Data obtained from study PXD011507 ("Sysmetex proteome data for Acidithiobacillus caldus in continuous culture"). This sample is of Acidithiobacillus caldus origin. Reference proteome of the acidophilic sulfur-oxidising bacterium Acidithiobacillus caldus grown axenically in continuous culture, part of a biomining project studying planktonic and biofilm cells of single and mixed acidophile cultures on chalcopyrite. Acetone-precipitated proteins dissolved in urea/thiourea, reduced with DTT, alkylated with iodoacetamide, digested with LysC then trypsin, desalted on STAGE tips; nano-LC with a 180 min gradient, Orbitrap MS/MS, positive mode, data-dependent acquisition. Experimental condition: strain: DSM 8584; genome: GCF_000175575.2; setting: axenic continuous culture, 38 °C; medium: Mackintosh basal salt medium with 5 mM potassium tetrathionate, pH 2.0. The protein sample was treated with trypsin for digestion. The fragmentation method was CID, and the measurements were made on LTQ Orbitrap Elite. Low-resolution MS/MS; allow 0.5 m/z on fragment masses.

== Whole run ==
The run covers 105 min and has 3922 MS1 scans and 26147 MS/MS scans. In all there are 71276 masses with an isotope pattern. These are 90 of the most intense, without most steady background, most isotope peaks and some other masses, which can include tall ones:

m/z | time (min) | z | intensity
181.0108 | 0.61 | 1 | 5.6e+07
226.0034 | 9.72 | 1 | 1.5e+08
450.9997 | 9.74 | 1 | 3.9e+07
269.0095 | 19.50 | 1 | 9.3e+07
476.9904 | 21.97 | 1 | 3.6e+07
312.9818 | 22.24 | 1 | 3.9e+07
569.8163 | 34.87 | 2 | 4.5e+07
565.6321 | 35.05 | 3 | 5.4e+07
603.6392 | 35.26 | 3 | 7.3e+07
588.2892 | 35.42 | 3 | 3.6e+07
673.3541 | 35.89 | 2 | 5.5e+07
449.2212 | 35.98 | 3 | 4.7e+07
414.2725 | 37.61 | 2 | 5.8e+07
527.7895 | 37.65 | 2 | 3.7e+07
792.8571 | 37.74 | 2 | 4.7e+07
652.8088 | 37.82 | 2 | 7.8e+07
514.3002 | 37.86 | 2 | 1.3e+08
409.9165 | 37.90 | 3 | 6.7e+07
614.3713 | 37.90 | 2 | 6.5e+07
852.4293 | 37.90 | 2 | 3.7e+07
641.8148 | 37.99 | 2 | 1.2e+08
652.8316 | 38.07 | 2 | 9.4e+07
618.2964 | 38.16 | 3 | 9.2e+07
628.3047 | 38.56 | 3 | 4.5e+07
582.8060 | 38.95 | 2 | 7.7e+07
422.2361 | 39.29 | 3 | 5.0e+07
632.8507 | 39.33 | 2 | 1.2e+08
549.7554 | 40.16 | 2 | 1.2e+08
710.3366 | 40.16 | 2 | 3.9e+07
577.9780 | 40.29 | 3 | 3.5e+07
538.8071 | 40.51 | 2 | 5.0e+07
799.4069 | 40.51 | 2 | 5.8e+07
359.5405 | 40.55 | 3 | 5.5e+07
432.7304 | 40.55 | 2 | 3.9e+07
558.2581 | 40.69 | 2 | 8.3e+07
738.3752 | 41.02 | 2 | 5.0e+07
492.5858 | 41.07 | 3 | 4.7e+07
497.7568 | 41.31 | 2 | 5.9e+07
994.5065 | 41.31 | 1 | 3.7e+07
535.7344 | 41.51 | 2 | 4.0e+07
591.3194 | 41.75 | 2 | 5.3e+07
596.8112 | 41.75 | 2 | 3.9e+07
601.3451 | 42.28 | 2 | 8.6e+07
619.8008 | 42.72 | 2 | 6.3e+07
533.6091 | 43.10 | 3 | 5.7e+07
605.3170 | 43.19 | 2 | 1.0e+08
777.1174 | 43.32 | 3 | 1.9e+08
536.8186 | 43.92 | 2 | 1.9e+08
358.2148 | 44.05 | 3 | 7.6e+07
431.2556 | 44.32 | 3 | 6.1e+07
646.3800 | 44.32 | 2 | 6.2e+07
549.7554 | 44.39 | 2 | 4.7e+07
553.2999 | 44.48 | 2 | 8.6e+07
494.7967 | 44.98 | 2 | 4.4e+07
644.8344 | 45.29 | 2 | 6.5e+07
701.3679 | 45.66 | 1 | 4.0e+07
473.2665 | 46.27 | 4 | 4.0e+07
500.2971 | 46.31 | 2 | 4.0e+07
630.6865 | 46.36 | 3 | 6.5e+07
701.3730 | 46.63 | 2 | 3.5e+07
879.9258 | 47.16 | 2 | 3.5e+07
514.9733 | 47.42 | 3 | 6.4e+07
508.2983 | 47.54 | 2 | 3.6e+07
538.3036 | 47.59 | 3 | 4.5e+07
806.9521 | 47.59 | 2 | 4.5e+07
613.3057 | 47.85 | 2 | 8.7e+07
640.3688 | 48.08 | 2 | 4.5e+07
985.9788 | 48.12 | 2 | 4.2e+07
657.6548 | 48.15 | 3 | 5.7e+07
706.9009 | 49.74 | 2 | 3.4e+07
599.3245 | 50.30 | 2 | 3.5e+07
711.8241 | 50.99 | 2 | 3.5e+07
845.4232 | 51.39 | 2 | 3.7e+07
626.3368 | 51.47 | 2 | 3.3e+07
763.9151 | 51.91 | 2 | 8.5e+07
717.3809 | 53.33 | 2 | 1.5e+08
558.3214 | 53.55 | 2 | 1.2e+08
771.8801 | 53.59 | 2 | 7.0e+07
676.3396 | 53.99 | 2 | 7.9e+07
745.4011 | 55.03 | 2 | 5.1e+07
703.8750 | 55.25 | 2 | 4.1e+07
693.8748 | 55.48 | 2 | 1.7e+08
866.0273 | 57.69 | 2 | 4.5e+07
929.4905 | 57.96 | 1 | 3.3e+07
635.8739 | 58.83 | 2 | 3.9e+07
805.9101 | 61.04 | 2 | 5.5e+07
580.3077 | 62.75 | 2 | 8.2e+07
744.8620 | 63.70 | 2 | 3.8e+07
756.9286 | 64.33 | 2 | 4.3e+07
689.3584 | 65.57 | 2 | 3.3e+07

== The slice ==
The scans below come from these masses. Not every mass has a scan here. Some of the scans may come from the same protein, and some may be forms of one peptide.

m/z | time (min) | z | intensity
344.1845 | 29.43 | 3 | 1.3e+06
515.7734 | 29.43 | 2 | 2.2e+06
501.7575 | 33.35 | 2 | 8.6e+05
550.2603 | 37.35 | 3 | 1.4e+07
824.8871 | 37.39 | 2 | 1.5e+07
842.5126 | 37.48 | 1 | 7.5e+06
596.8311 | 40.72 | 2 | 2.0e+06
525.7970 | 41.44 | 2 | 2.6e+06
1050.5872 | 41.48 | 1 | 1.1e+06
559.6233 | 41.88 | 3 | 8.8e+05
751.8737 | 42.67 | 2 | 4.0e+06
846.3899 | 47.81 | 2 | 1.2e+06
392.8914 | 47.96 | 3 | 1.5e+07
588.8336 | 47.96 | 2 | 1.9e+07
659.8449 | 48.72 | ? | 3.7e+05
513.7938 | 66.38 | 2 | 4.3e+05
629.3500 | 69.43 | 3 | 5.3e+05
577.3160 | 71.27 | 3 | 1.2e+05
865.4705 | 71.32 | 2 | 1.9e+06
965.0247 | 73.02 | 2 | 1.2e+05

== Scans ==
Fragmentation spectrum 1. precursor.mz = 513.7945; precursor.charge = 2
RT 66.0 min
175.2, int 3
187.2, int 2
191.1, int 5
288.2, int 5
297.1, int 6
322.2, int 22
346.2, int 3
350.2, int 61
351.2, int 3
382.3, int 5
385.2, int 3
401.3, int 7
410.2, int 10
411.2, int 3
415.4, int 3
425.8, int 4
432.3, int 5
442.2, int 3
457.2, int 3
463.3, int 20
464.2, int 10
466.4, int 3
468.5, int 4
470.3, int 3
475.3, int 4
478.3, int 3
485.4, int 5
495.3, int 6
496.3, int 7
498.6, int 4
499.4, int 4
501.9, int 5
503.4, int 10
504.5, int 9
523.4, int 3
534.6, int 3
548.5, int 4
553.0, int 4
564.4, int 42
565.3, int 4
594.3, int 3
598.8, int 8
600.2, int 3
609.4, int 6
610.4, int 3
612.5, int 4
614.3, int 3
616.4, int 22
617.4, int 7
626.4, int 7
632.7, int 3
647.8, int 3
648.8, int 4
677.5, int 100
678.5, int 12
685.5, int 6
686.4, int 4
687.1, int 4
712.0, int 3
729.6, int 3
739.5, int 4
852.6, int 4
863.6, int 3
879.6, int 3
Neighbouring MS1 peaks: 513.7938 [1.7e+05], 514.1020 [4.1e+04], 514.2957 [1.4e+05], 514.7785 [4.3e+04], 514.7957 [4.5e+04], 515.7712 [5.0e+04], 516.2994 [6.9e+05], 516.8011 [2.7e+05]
Fragment matches: 175.2 [y1 +R]; 288.2 [y2 +I]; 401.3 [y3 +L]; 564.4 [y4 +Y]; 677.5 [y5 +I]; 863.6 [y6 +W]; 350.2 [b2 +YW]; 463.3 [b3 +I]; 626.4 [b4 +Y]; 739.5 [b5 +L]; 852.6 [b6 +I]; 322.2 [a2]; 351.2 [b2 13C]; 565.3 [y4 13C]; 678.5 [y5 13C]
Possible peptides:
1. YWIYLIR (99%)

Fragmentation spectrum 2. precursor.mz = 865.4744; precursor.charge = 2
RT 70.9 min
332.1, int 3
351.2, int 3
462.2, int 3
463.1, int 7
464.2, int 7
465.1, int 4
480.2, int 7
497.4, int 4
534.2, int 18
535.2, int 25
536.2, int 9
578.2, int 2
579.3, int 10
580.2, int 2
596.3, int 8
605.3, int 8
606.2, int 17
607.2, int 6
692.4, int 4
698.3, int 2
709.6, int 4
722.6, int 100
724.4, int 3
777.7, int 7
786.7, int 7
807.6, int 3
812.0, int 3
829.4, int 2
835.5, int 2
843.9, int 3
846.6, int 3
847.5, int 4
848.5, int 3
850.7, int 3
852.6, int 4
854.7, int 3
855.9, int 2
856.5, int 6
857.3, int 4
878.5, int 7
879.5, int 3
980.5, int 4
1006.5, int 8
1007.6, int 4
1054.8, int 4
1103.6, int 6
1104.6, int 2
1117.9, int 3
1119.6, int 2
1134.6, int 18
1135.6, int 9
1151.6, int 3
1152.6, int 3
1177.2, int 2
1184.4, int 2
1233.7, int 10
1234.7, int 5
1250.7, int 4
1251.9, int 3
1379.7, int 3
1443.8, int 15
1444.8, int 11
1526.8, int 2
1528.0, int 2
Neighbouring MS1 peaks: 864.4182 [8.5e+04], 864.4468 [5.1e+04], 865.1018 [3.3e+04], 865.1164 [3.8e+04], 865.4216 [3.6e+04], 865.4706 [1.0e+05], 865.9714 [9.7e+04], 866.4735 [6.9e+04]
Fragment matches: 351.2 [y3 +FGK]; 692.4 [y6 +IVE]; 878.5 [y7 +W]; 1006.5 [y8 +Q]; 1134.6 [y9 +Q]; 1233.7 [y10 +V]; 1443.8 [y12 +PL]; 722.6 [y12++]; 497.4 [b5]; 596.3 [b6 +V]; 724.4 [b7 +Q]; 1151.6 [b10 +QWI]; 1250.7 [b11 +V]; 1379.7 [b12 +E]; 1526.8 [b13 +F]; 462.2 [y4-H2O]; 463.1 [y4-NH3]; 835.5 [b8-NH3]; 579.3 [y5 or b6-NH3]; 856.5 [parent-H2O++]; 879.5 [y7 13C]; 1007.6 [y8 13C]; 1135.6 [y9 13C]; 1234.7 [y10 13C]; 1251.9 [b11 13C]; 1444.8 [y12 13C]; 1528.0 [b13 13C]
Possible peptides:
1. TGQPLVQQWIVEFGK (99%)

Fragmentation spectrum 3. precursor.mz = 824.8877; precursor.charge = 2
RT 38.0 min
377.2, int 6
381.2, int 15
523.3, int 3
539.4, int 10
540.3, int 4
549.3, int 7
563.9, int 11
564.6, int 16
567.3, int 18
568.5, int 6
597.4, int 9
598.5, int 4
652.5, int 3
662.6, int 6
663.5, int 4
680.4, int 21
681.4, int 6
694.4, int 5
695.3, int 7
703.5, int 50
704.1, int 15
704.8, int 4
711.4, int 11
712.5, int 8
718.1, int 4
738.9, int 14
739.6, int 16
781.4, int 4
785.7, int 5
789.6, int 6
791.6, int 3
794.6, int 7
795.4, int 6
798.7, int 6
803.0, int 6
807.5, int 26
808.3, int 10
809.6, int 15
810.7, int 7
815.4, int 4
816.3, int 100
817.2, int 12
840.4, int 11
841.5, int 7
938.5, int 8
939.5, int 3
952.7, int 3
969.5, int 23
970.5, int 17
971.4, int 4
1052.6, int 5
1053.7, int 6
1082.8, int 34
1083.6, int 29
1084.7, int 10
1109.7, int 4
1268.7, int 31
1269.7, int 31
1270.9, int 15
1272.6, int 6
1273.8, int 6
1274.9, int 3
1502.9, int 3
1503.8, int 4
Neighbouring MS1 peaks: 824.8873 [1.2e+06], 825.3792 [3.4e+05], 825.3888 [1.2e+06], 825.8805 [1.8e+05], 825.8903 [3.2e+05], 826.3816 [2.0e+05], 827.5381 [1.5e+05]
Fragment matches: 377.2 [y3 +TEK]; 540.3 [y4 +Y]; 597.4 [y5 +G]; 711.4 [y6 +N]; 840.4 [y7 +E]; 969.5 [y8 +E]; 1082.8 [y9 +L]; 1268.7 [y10 +W]; 703.5 [y11++ +H]; 738.9 [y12++ +A]; 789.6 [y13++ +T]; 381.2 [b4]; 567.3 [b5 +W]; 680.4 [b6 +L]; 809.6 [b7 +E]; 938.5 [b8 +E]; 1052.6 [b9 +N]; 1109.7 [b10 +G]; 1272.6 [b11 +Y]; 1502.9 [b13 +TE]; 523.3 [y4-NH3]; 549.3 [b5-H2O]; 662.6 [b6-H2O]; 791.6 [b7-H2O]; 539.4 [a5]; 652.5 [a6]; 816.3 [parent-H2O++]; 568.5 [b5 13C]; 598.5 [y5 13C]; 681.4 [b6 13C]; 810.7 [b7 13C]; 841.5 [y7 13C]; 939.5 [b8 13C]; 970.5 [y8 13C]; 1083.6 [y9 13C]; 1269.7 [y10 13C]; 1273.8 [b11 13C]
Possible peptides:
1. ATAHWLEENGYTEK (99%)

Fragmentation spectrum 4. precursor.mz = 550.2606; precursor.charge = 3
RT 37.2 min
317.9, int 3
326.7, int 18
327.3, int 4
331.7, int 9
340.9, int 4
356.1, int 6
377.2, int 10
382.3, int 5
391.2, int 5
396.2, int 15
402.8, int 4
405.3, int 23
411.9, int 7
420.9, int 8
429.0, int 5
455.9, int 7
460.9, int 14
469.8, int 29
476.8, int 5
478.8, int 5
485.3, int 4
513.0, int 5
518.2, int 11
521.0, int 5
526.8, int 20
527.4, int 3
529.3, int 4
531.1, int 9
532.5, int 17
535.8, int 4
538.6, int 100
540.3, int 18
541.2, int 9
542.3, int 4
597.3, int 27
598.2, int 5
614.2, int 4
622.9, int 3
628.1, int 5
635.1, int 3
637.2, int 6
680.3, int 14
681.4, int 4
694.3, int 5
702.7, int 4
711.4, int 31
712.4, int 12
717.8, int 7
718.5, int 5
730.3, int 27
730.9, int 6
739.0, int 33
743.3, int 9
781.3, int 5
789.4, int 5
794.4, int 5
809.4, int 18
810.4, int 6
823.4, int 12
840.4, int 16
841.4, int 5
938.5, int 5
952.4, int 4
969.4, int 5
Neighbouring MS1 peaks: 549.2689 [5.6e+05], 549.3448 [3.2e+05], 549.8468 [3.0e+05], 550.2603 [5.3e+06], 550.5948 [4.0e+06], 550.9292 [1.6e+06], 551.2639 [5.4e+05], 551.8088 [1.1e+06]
The same neutral mass as scan 3, in a different charge state. Shared peaks include scan 3's y3, y4, y5, y6, y7, y8, y12++ and y13++.
Fragment matches: 377.2 [y3 +TEK]; 540.3 [y4 +Y]; 597.3 [y5 +G]; 711.4 [y6 +N]; 840.4 [y7 +E]; 420.9 [y7++]; 969.4 [y8 +E]; 485.3 [y8++]; 739.0 [y12++]; 789.4 [y13++ +T]; 680.3 [b6]; 809.4 [b7 +E]; 405.3 [b7++]; 938.5 [b8 +E]; 469.8 [b8++]; 396.2 [b7-H2O++]; 460.9 [b8-H2O++]; 526.8 [b9++ or y13+++]; 598.2 [y5 13C]; 681.4 [b6 13C]; 712.4 [y6 13C]; 810.4 [b7 13C]; 841.4 [y7 13C]
Possible peptides:
1. ATAHWLEENGYTEK (99%)

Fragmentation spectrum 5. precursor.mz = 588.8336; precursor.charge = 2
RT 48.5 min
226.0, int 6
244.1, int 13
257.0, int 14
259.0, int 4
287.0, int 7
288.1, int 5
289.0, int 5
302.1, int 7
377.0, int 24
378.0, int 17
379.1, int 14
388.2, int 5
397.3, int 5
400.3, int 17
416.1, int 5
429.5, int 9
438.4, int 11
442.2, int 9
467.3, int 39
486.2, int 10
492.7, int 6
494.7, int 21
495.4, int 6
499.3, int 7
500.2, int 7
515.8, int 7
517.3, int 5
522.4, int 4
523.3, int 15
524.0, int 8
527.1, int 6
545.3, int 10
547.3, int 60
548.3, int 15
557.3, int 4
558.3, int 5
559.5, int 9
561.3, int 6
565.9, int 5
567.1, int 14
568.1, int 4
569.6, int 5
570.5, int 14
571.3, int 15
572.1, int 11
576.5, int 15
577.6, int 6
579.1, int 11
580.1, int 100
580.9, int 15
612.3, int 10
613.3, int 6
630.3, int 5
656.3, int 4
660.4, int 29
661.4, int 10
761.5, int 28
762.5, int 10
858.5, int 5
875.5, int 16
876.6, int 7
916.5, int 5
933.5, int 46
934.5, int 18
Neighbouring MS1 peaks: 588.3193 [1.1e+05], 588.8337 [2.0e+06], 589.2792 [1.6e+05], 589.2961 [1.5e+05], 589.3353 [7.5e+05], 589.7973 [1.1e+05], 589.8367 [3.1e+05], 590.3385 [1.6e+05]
Fragment matches: 244.1 [y2 +PK]; 400.3 [y3 +R]; 547.3 [y4 +F]; 660.4 [y5 +L]; 761.5 [y6 +T]; 875.5 [y7 +N]; 438.4 [y7++]; 494.7 [y8++ +L]; 523.3 [y9++ +G]; 302.1 [b3 +MGL]; 416.1 [b4 +N]; 517.3 [b5 +T]; 630.3 [b6 +L]; 933.5 [b8 +FR]; 467.3 [b8++]; 858.5 [y7-NH3]; 499.3 [b5-H2O]; 500.2 [b5-NH3]; 612.3 [b6-H2O]; 916.5 [b8-NH3]; 388.2 [a4]; 580.1 [parent-H2O++]; 548.3 [y4 13C]; 661.4 [y5 13C]; 762.5 [y6 13C]; 876.6 [y7 13C]; 934.5 [b8 13C]
Possible peptides:
1. MGLNTLFRPK (99%)

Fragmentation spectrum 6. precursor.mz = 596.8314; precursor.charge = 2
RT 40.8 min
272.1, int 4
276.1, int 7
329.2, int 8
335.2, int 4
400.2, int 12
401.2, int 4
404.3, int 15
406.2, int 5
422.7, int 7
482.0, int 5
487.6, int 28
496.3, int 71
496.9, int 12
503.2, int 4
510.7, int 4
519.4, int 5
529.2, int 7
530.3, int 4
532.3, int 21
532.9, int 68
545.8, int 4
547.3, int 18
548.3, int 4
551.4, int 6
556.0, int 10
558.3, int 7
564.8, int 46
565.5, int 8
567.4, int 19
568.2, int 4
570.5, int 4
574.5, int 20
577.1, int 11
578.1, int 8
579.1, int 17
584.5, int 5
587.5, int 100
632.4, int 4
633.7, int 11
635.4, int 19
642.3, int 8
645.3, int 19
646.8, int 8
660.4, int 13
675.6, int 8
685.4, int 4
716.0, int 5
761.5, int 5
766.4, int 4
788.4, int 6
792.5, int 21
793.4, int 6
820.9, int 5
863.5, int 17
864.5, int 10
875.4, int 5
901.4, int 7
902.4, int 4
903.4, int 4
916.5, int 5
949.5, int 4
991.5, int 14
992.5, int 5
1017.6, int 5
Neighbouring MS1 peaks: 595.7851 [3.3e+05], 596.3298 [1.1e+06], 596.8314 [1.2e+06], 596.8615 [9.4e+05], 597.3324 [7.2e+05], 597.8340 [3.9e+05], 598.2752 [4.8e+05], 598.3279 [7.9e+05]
Fragment matches: 276.1 [y2 +TR]; 404.3 [y3 +Q]; 532.3 [y4 +Q]; 645.3 [y5 +L]; 792.5 [y6 +F]; 863.5 [y7 +A]; 991.5 [y8 +Q]; 496.3 [y8++]; 545.8 [y9++ +V]; 329.2 [b3 +TVQ]; 400.2 [b4 +A]; 547.3 [b5 +F]; 660.4 [b6 +L]; 788.4 [b7 +Q]; 916.5 [b8 +Q]; 1017.6 [b9 +T]; 529.2 [b5-H2O]; 642.3 [b6-H2O]; 632.4 [a6]; 587.5 [parent-H2O++]; 401.2 [b4 13C]; 548.3 [b5 13C]; 793.4 [y6 13C]; 864.5 [y7 13C]; 992.5 [y8 13C]
Possible peptides:
1. TVQAFLQQTR isolated at M+1 (90%)
2. M(ox)GLNTLFRPK (5%)
The fragments do not clearly separate these candidates.

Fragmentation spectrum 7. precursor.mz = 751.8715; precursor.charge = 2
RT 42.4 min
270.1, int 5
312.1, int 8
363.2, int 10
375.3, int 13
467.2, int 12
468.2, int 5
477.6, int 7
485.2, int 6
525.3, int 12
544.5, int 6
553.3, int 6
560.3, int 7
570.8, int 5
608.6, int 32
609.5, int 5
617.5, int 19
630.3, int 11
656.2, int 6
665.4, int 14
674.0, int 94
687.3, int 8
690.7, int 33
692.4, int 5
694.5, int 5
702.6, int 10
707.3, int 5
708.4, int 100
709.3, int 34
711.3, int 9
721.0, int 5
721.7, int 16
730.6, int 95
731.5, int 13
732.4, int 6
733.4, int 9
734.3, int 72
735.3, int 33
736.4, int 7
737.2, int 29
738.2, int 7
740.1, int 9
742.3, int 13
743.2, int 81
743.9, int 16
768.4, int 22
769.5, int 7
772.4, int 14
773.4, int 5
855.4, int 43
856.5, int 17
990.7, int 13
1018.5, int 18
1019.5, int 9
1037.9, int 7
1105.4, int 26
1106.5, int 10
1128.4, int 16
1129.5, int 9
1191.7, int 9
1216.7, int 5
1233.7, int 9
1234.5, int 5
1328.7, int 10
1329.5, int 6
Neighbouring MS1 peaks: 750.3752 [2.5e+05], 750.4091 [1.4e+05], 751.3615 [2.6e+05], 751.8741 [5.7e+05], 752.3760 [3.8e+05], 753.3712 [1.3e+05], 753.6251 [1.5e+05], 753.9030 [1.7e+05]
Fragment matches: 312.1 [y2 +HR]; 525.3 [y4 +NV]; 711.3 [y6 +GE]; 768.4 [y7 +G]; 855.4 [y8 +S]; 1018.5 [y9 +Y]; 1105.4 [y10 +S]; 553.3 [y10++]; 1233.7 [y11 +Q]; 617.5 [y11++]; 674.0 [y12++ +I]; 270.1 [b2 +(carb)-II]; 485.2 [b4 +QS]; 1191.7 [b11]; 1328.7 [b12 +H]; 1216.7 [y11-NH3]; 467.2 [b4-H2O]; 630.3 [b5-H2O]; 707.3 [a6]; 743.2 [parent-H2O++]; 769.5 [y7 13C]; 856.5 [y8 13C]; 1019.5 [y9 13C]; 1106.5 [y10 13C]; 1234.5 [y11 13C]
Possible peptides:
1. (carb)-IIQSYSGGENVHR (80%)

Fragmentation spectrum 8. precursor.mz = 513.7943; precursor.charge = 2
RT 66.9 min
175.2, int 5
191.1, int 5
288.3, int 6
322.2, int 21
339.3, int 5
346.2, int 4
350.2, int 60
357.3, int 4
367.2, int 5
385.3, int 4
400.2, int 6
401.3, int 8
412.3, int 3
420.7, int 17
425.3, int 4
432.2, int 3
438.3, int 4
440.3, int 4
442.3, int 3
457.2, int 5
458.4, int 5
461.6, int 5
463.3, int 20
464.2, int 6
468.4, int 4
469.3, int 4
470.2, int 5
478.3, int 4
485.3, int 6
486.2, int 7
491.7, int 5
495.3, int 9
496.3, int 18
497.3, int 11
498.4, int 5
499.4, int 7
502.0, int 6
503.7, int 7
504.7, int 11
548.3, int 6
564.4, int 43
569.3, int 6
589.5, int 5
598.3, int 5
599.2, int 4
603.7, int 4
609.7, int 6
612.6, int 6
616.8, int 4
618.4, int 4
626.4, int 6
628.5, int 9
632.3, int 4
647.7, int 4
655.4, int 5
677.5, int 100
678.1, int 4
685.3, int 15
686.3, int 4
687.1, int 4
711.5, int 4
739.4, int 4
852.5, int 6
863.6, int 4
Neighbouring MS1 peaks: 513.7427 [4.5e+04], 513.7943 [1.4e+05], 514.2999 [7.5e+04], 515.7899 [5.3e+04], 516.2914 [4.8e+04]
The same precursor as scan 1. Shared peaks include that scan's b5, b6, y1, y2, y3, y4, y5 and y6.
Fragment matches: 175.2 [y1 +R]; 288.3 [y2 +I]; 401.3 [y3 +L]; 564.4 [y4 +Y]; 677.5 [y5 +I]; 863.6 [y6 +W]; 350.2 [b2 +YW]; 463.3 [b3 +I]; 626.4 [b4 +Y]; 739.4 [b5 +L]; 852.5 [b6 +I]; 322.2 [a2]; 504.7 [parent-H2O++]; 464.2 [b3 13C]
Possible peptides:
1. YWIYLIR (99%)

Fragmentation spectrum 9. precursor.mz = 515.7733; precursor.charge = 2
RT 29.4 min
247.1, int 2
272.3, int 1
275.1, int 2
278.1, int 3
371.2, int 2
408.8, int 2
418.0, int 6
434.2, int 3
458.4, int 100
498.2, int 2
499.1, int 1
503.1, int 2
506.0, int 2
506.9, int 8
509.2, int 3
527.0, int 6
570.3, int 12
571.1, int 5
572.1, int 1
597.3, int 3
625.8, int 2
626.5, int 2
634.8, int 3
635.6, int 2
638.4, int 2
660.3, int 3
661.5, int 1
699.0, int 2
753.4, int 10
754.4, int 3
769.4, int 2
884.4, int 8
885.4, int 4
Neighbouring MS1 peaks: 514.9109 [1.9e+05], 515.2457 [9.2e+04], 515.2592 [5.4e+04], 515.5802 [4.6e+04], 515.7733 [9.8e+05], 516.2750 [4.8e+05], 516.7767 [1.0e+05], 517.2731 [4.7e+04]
Fragment matches: 278.1 [y2 +MK]; 434.2 [y4 +GV]; 660.3 [y6 +PE]; 408.8 [y7++ +R]; 458.4 [y8++ +V]; 371.2 [b3 +DVR]; 597.3 [b5 +PE]; 753.4 [b7 +GV]; 884.4 [b8 +M]; 506.9 [parent-H2O++]; 661.5 [y6 13C]; 754.4 [b7 13C]; 885.4 [b8 13C]
Possible peptides:
1. DVRPEGVMK (99%)

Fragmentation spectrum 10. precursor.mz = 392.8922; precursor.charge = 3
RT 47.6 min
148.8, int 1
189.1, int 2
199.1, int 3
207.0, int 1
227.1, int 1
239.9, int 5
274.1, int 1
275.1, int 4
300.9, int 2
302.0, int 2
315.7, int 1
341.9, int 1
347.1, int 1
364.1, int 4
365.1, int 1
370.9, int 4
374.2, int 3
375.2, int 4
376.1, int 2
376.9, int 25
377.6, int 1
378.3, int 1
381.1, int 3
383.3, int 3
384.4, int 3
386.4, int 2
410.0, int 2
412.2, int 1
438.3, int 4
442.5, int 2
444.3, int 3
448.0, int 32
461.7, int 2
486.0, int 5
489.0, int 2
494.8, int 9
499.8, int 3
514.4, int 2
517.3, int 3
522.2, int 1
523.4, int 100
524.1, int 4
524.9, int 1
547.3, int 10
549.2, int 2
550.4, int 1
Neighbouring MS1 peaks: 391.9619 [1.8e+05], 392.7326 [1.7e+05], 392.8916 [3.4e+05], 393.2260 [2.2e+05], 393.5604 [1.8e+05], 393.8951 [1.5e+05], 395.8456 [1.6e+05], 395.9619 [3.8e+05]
The same neutral mass as scan 5, in a different charge state. Recurring here: that scan's b5, y4, y7++, y8++ and y9++.
Fragment matches: 547.3 [y4]; 438.3 [y7++ +NTL]; 494.8 [y8++ +L]; 523.4 [y9++ +G]; 517.3 [b5]
Possible peptides:
1. MGLNTLFRPK (99%)

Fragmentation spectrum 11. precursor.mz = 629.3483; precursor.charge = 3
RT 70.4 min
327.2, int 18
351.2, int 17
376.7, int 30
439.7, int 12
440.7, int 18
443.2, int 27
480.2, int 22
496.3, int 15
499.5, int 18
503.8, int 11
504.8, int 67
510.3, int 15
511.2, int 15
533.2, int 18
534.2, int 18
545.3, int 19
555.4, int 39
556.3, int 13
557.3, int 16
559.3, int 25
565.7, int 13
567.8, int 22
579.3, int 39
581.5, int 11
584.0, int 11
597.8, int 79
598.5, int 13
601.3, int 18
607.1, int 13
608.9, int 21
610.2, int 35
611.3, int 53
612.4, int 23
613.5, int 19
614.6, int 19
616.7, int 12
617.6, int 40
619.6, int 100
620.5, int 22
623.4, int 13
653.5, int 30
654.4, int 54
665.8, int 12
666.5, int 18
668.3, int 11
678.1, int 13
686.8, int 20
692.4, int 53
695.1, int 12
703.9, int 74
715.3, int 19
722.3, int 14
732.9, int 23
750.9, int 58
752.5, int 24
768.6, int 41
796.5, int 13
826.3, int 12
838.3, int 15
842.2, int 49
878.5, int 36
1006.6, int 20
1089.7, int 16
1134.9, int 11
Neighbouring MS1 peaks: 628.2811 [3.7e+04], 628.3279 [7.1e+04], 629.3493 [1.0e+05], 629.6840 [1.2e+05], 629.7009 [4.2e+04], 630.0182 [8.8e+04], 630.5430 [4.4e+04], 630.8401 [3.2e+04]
Compared with scan 2, this peptide measures about 156.09 Da heavier. Recurring here: that scan's y3, y6, y7, y8 and y12++. Shifted by that mass: that scan's b5 to 653.5 (b6 here), b6 to 752.5 (b7 here).
Fragment matches: 351.2 [y3 +FGK]; 480.2 [y4 +E]; 579.3 [y5 +V]; 692.4 [y6 +I]; 878.5 [y7 +W]; 439.7 [y7++]; 1006.6 [y8 +Q]; 503.8 [y8++]; 567.8 [y9++ +Q]; 617.6 [y10++ +V]; 722.3 [y12++ +PL]; 443.2 [b4]; 653.5 [b6 +PL]; 327.2 [b6++]; 752.5 [b7 +V]; 376.7 [b7++]; 440.7 [b8++ +Q]; 504.8 [b9++ +Q]; 597.8 [b10++ +W]; 654.4 [b11++ +I]; 703.9 [b12++ +V]; 768.6 [b13++ +E]; 842.2 [b14++ +F]; 695.1 [b12-H2O++]; 623.4 [parent-H2O+++]
Possible peptides:
1. RTGQPLVQQWIVEFGK (99%)

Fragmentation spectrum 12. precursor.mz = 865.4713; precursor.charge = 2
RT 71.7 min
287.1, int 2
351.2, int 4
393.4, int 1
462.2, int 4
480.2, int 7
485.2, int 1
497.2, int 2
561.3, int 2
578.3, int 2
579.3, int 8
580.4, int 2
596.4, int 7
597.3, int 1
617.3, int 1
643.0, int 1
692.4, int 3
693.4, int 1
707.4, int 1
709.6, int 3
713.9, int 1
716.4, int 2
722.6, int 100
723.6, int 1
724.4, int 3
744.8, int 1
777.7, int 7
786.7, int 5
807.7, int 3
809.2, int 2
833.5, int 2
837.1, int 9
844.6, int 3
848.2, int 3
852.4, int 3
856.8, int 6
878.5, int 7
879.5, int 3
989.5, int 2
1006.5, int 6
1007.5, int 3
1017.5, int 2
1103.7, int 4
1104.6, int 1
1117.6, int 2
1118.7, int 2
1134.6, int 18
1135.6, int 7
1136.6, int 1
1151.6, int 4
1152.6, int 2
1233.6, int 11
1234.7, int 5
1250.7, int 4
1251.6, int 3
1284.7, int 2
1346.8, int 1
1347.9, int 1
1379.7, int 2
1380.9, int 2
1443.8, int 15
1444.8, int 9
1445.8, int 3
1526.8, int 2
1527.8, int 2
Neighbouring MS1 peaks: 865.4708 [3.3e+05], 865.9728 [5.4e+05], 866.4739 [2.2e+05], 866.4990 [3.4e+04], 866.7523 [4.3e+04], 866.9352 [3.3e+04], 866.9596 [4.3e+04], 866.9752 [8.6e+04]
The same precursor as scan 2. Recurring here: scan 2's y3, y6, y7, y8, y9, y10, y12 and y12++.
Fragment matches: 351.2 [y3 +FGK]; 692.4 [y6 +IVE]; 878.5 [y7 +W]; 1006.5 [y8 +Q]; 1134.6 [y9 +Q]; 1233.6 [y10 +V]; 1443.8 [y12 +PL]; 722.6 [y12++]; 786.7 [y13++ +Q]; 497.2 [b5]; 596.4 [b6 +V]; 724.4 [b7 +Q]; 852.4 [b8 +Q]; 1151.6 [b10 +WI]; 1250.7 [b11 +V]; 1379.7 [b12 +E]; 1526.8 [b13 +F]; 462.2 [y4-H2O]; 1117.6 [y9-NH3]; 578.3 [b6-H2O]; 597.3 [b6 13C]; 693.4 [y6 13C]; 879.5 [y7 13C]; 1007.5 [y8 13C]; 1118.7 [y9-NH3 13C]; 1135.6 [y9 13C]; 1152.6 [b10 13C]; 1234.7 [y10 13C]; 1251.6 [b11 13C]; 1444.8 [y12 13C]; 1527.8 [b13 13C]
Possible peptides:
1. TGQPLVQQWIVEFGK (99%)

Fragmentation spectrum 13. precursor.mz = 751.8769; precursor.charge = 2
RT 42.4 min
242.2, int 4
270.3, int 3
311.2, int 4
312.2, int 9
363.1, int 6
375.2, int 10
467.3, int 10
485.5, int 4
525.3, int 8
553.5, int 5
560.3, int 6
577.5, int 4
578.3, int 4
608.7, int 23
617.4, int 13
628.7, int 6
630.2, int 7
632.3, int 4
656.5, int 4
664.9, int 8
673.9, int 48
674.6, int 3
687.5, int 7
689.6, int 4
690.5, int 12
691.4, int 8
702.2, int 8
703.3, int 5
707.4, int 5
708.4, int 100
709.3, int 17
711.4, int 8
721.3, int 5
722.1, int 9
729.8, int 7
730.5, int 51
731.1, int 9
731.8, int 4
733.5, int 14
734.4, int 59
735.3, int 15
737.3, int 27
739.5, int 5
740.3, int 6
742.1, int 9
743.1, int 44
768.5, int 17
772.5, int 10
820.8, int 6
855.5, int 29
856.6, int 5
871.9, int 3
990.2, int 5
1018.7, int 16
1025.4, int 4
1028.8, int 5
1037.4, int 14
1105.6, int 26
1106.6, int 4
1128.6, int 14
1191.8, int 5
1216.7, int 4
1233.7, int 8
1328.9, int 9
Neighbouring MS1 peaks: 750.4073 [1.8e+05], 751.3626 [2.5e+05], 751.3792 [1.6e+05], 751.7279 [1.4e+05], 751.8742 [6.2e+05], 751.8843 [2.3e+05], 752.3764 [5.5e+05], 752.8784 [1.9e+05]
Fragment matches: 312.2 [y2 +HR]; 525.3 [y4 +NV]; 711.4 [y6 +GE]; 768.5 [y7 +G]; 855.5 [y8 +S]; 1018.7 [y9 +Y]; 1105.6 [y10 +S]; 553.5 [y10++]; 1233.7 [y11 +Q]; 617.4 [y11++]; 673.9 [y12++ +I]; 270.3 [b2 +(carb)-II]; 485.5 [b4 +QS]; 1191.8 [b11]; 1328.9 [b12 +H]; 467.3 [b4-H2O]; 242.2 [a2]; 707.4 [a6]; 664.9 [b12++ or y12-H2O++]; 743.1 [parent-H2O++]; 856.6 [y8 13C]; 1106.6 [y10 13C]
Possible peptides:
1. (carb)-IIQSYSGGENVHR (85%)

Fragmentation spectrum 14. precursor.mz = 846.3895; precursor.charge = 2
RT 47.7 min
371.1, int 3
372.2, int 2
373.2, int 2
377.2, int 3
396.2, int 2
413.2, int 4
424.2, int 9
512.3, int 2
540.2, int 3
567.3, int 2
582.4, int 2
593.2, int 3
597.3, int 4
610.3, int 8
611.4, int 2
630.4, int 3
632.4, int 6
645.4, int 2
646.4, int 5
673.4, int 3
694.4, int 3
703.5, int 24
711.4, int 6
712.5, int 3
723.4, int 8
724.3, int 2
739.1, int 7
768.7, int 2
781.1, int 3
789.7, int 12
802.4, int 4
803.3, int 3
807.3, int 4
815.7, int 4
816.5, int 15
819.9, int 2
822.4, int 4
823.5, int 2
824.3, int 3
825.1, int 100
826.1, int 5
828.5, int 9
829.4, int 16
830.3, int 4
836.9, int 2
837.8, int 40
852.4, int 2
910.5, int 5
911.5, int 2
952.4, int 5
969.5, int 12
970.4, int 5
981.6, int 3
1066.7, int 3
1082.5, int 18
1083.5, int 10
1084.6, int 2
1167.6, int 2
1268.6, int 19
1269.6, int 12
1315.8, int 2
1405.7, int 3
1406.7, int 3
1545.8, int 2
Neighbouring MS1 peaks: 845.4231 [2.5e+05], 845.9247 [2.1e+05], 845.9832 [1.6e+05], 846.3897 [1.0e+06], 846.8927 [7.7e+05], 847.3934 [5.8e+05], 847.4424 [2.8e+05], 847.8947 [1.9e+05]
Against scan 3, this peptide measures about 43.00 Da heavier. The peaks in common include scan 3's y5, y6, y8, y9, y10, y11++, y12++ and y13++. Shifted by that mass: that scan's b4 to 424.2, b5 to 610.3, b6 to 723.4, b7 to 852.4, b8 to 981.6.
Fragment matches: 377.2 [y3 +TEK]; 540.2 [y4 +Y]; 597.3 [y5 +G]; 711.4 [y6 +N]; 969.5 [y8 +EE]; 1082.5 [y9 +L]; 1268.6 [y10 +W]; 1405.7 [y11 +H]; 703.5 [y11++]; 739.1 [y12++ +A]; 789.7 [y13++ +T]; 424.2 [b4]; 610.3 [b5 +W]; 723.4 [b6 +L]; 852.4 [b7 +E]; 981.6 [b8 +E]; 1545.8 [b13]; 822.4 [y7-H2O]; 952.4 [y8-NH3]; 396.2 [a4]; 837.8 [parent-H2O++]; 611.4 [b5 13C]; 712.5 [y6 13C]; 724.3 [b6 13C]; 970.4 [y8 13C]; 1083.5 [y9 13C]; 1269.6 [y10 13C]; 1406.7 [y11 13C]
Possible peptides:
1. (carb)-ATAHWLEENGYTEK (85%)

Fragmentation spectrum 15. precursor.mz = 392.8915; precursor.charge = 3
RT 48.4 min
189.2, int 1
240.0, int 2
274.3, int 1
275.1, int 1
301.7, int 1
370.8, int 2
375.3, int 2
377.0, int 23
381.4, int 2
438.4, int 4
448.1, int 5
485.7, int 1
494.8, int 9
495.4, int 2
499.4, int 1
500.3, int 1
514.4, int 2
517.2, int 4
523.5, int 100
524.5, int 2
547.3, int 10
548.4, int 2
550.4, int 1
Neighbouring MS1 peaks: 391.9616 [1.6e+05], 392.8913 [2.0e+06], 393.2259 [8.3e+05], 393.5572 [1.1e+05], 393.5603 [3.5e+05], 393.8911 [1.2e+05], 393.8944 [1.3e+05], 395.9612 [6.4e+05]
The same neutral mass as scan 5, in a different charge state and at about the same time. Recurring here: that scan's b5, y4, y7++, y8++ and y9++.
Fragment matches: 547.3 [y4]; 438.4 [y7++ +NTL]; 494.8 [y8++ +L]; 523.5 [y9++ +G]; 517.2 [b5]; 514.4 [y9-H2O++]; 548.4 [y4 13C]
Possible peptides:
1. MGLNTLFRPK (99%)

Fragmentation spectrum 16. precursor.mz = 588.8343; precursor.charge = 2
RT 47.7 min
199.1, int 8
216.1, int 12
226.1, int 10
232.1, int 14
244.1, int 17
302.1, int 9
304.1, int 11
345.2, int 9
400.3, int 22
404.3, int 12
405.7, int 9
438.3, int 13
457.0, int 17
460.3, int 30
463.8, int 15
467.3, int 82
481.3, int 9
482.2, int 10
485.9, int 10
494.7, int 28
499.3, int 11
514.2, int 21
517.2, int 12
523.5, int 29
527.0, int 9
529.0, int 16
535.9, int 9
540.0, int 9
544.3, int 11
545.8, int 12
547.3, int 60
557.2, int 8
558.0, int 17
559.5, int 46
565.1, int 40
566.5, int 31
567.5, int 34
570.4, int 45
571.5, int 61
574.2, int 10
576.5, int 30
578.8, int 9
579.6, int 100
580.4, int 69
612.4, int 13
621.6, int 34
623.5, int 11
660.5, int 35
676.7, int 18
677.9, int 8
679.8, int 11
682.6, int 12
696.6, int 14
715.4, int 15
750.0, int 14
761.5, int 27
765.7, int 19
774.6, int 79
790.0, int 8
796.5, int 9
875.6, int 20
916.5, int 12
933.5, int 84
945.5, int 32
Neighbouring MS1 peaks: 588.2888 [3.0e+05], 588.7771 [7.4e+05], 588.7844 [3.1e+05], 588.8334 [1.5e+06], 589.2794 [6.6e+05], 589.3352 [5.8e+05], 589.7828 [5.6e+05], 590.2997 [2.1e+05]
Same neutral mass as scan 10, in a different charge state and at about the same time. Shared peaks include scan 10's b5, y4, y7++ and y9++.
Fragment matches: 244.1 [y2 +PK]; 400.3 [y3 +R]; 547.3 [y4 +F]; 660.5 [y5 +L]; 761.5 [y6 +T]; 875.6 [y7 +N]; 438.3 [y7++]; 523.5 [y9++ +GL]; 302.1 [b3 +MGL]; 517.2 [b5 +NT]; 933.5 [b8 +LFR]; 467.3 [b8++]; 499.3 [b5-H2O]; 612.4 [b6-H2O]; 916.5 [b8-NH3]; 579.6 [parent-H2O++]
Possible peptides:
1. MGLNTLFRPK (99%)

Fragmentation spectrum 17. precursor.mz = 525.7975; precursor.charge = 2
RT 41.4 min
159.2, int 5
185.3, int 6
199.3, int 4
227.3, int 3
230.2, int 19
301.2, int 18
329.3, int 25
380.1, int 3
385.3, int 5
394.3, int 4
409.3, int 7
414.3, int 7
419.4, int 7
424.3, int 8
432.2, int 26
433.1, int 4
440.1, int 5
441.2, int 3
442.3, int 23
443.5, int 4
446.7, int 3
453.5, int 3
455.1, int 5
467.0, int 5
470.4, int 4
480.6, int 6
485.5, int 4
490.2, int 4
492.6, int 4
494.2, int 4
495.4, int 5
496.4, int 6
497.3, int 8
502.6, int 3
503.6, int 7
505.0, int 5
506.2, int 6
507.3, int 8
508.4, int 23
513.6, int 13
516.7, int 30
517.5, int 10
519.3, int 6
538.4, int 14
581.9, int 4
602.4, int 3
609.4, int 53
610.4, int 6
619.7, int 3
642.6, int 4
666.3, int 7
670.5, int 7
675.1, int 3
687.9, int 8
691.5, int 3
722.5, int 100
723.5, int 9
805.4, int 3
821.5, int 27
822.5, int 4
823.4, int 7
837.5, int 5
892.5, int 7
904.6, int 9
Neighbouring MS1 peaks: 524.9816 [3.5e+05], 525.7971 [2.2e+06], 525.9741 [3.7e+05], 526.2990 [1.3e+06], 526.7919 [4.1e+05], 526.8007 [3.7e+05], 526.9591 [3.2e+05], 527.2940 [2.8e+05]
Fragment matches: 409.3 [y3 +YVK]; 538.4 [y4 +E]; 609.4 [y5 +A]; 722.5 [y6 +L]; 821.5 [y7 +V]; 892.5 [y8 +A]; 159.2 [b2 +TG]; 230.2 [b3 +A]; 329.3 [b4 +V]; 442.3 [b5 +L]; 805.4 [b8 +AEY]; 904.6 [b9 +V]; 424.3 [b5-H2O]; 495.4 [b6-H2O]; 301.2 [a4]; 414.3 [a5]; 516.7 [parent-H2O++]; 610.4 [y5 13C]; 723.5 [y6 13C]; 822.5 [y7 13C]
Possible peptides:
1. TGAVLAEYVK (99%)

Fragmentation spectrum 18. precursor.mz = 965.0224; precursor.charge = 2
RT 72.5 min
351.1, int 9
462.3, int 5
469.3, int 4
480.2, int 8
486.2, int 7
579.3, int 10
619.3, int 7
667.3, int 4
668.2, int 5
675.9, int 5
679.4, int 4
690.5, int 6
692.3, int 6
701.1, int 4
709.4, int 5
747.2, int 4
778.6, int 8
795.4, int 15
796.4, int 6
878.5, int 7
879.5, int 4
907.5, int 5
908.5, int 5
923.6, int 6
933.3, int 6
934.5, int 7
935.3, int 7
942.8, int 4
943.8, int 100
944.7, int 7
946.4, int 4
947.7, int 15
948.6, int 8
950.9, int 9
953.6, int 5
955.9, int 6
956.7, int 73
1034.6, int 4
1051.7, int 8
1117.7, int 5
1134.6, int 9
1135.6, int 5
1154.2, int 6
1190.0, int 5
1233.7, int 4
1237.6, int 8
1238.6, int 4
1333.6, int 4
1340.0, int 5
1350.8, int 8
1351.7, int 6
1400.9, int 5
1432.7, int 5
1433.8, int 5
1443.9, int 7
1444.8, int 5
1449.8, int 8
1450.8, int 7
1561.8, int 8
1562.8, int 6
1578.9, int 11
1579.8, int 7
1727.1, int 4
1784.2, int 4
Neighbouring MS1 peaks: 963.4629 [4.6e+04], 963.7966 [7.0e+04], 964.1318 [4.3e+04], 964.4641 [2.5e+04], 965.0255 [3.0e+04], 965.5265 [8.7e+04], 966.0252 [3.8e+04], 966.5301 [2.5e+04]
Relative to scan 11, the neutral mass is about 43.01 Da heavier. Recurring here: scan 11's y3, y4, y5, y6 and y7. Shifted by that mass: scan 11's b4 to 486.2, b7 to 795.4.
Fragment matches: 351.1 [y3 +FGK]; 480.2 [y4 +E]; 579.3 [y5 +V]; 692.3 [y6 +I]; 878.5 [y7 +W]; 1134.6 [y9 +QQ]; 1233.7 [y10 +V]; 1443.9 [y12 +PL]; 486.2 [b4]; 795.4 [b7 +PLV]; 923.6 [b8 +Q]; 1051.7 [b9 +Q]; 1237.6 [b10 +W]; 1350.8 [b11 +I]; 1449.8 [b12 +V]; 1578.9 [b13 +E]; 1117.7 [y9-NH3]; 469.3 [b4-NH3]; 679.4 [b6-NH3]; 778.6 [b7-NH3]; 1034.6 [b9-NH3]; 1333.6 [b11-NH3]; 1432.7 [b12-NH3]; 1561.8 [b13-NH3]; 796.4 [b7 13C]; 879.5 [y7 13C]; 1135.6 [y9 13C]; 1238.6 [b10 13C]; 1351.7 [b11 13C]; 1433.8 [b12-NH3 13C]; 1444.8 [y12 13C]; 1450.8 [b12 13C]; 1562.8 [b13-NH3 13C]; 1579.8 [b13 13C]
Possible peptides:
1. (carb)-RTGQPLVQQWIVEFGK (65%)

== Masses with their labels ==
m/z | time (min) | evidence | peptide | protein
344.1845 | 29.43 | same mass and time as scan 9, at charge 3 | DVRPEGVMK | Heterodisulfide reductase subunit C (A0A1E7YQ88)
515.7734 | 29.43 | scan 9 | DVRPEGVMK | Heterodisulfide reductase subunit C (A0A1E7YQ88)
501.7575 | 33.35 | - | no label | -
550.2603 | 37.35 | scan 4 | ATAHWLEENGYTEK | Heterodisulfide reductase subunit C (A0A1E7YQ88)
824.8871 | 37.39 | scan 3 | ATAHWLEENGYTEK | Heterodisulfide reductase subunit C (A0A1E7YQ88)
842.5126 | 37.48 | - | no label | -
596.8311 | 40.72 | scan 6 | TVQAFLQQTR isolated at M+1 | Chemotaxis protein (A0A1E7YVW1)
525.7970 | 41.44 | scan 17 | TGAVLAEYVK | Heterodisulfide reductase subunit C (A0A1E7YQ88)
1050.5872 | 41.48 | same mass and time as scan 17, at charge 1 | TGAVLAEYVK | Heterodisulfide reductase subunit C (A0A1E7YQ88)
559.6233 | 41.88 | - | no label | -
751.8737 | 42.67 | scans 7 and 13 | (carb)-IIQSYSGGENVHR | Heterodisulfide reductase subunit C (A0A1E7YQ88)
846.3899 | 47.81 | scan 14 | (carb)-ATAHWLEENGYTEK | Heterodisulfide reductase subunit C (A0A1E7YQ88)
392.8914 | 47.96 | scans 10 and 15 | MGLNTLFRPK | Heterodisulfide reductase subunit C (A0A1E7YQ88)
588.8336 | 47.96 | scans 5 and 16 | MGLNTLFRPK | Heterodisulfide reductase subunit C (A0A1E7YQ88)
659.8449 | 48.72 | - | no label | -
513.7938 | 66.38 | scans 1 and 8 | YWIYLIR | Heterodisulfide reductase subunit C (A0A1E7YQ88)
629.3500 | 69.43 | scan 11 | RTGQPLVQQWIVEFGK | Heterodisulfide reductase subunit C (A0A1E7YQ88)
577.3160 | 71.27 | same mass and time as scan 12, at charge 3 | TGQPLVQQWIVEFGK | Heterodisulfide reductase subunit C (A0A1E7YQ88)
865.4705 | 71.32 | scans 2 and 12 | TGQPLVQQWIVEFGK | Heterodisulfide reductase subunit C (A0A1E7YQ88)
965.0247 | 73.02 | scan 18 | (carb)-RTGQPLVQQWIVEFGK (uncertain) | Heterodisulfide reductase subunit C (A0A1E7YQ88), if the peptide is right

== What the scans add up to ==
- Scans 1, 2, 3, 4, 5, 8, 9, 10, 11, 12, 13, 14, 15, 16 and 17: 8 peptides of Heterodisulfide reductase subunit C (BAE27_03050, A0A1E7YQ88). These scans cover residues 50-62, 86-92, 122-144, 176-191, 205-214 and 221-230 of its 239 residues. Scans 7 and 18 may belong here too.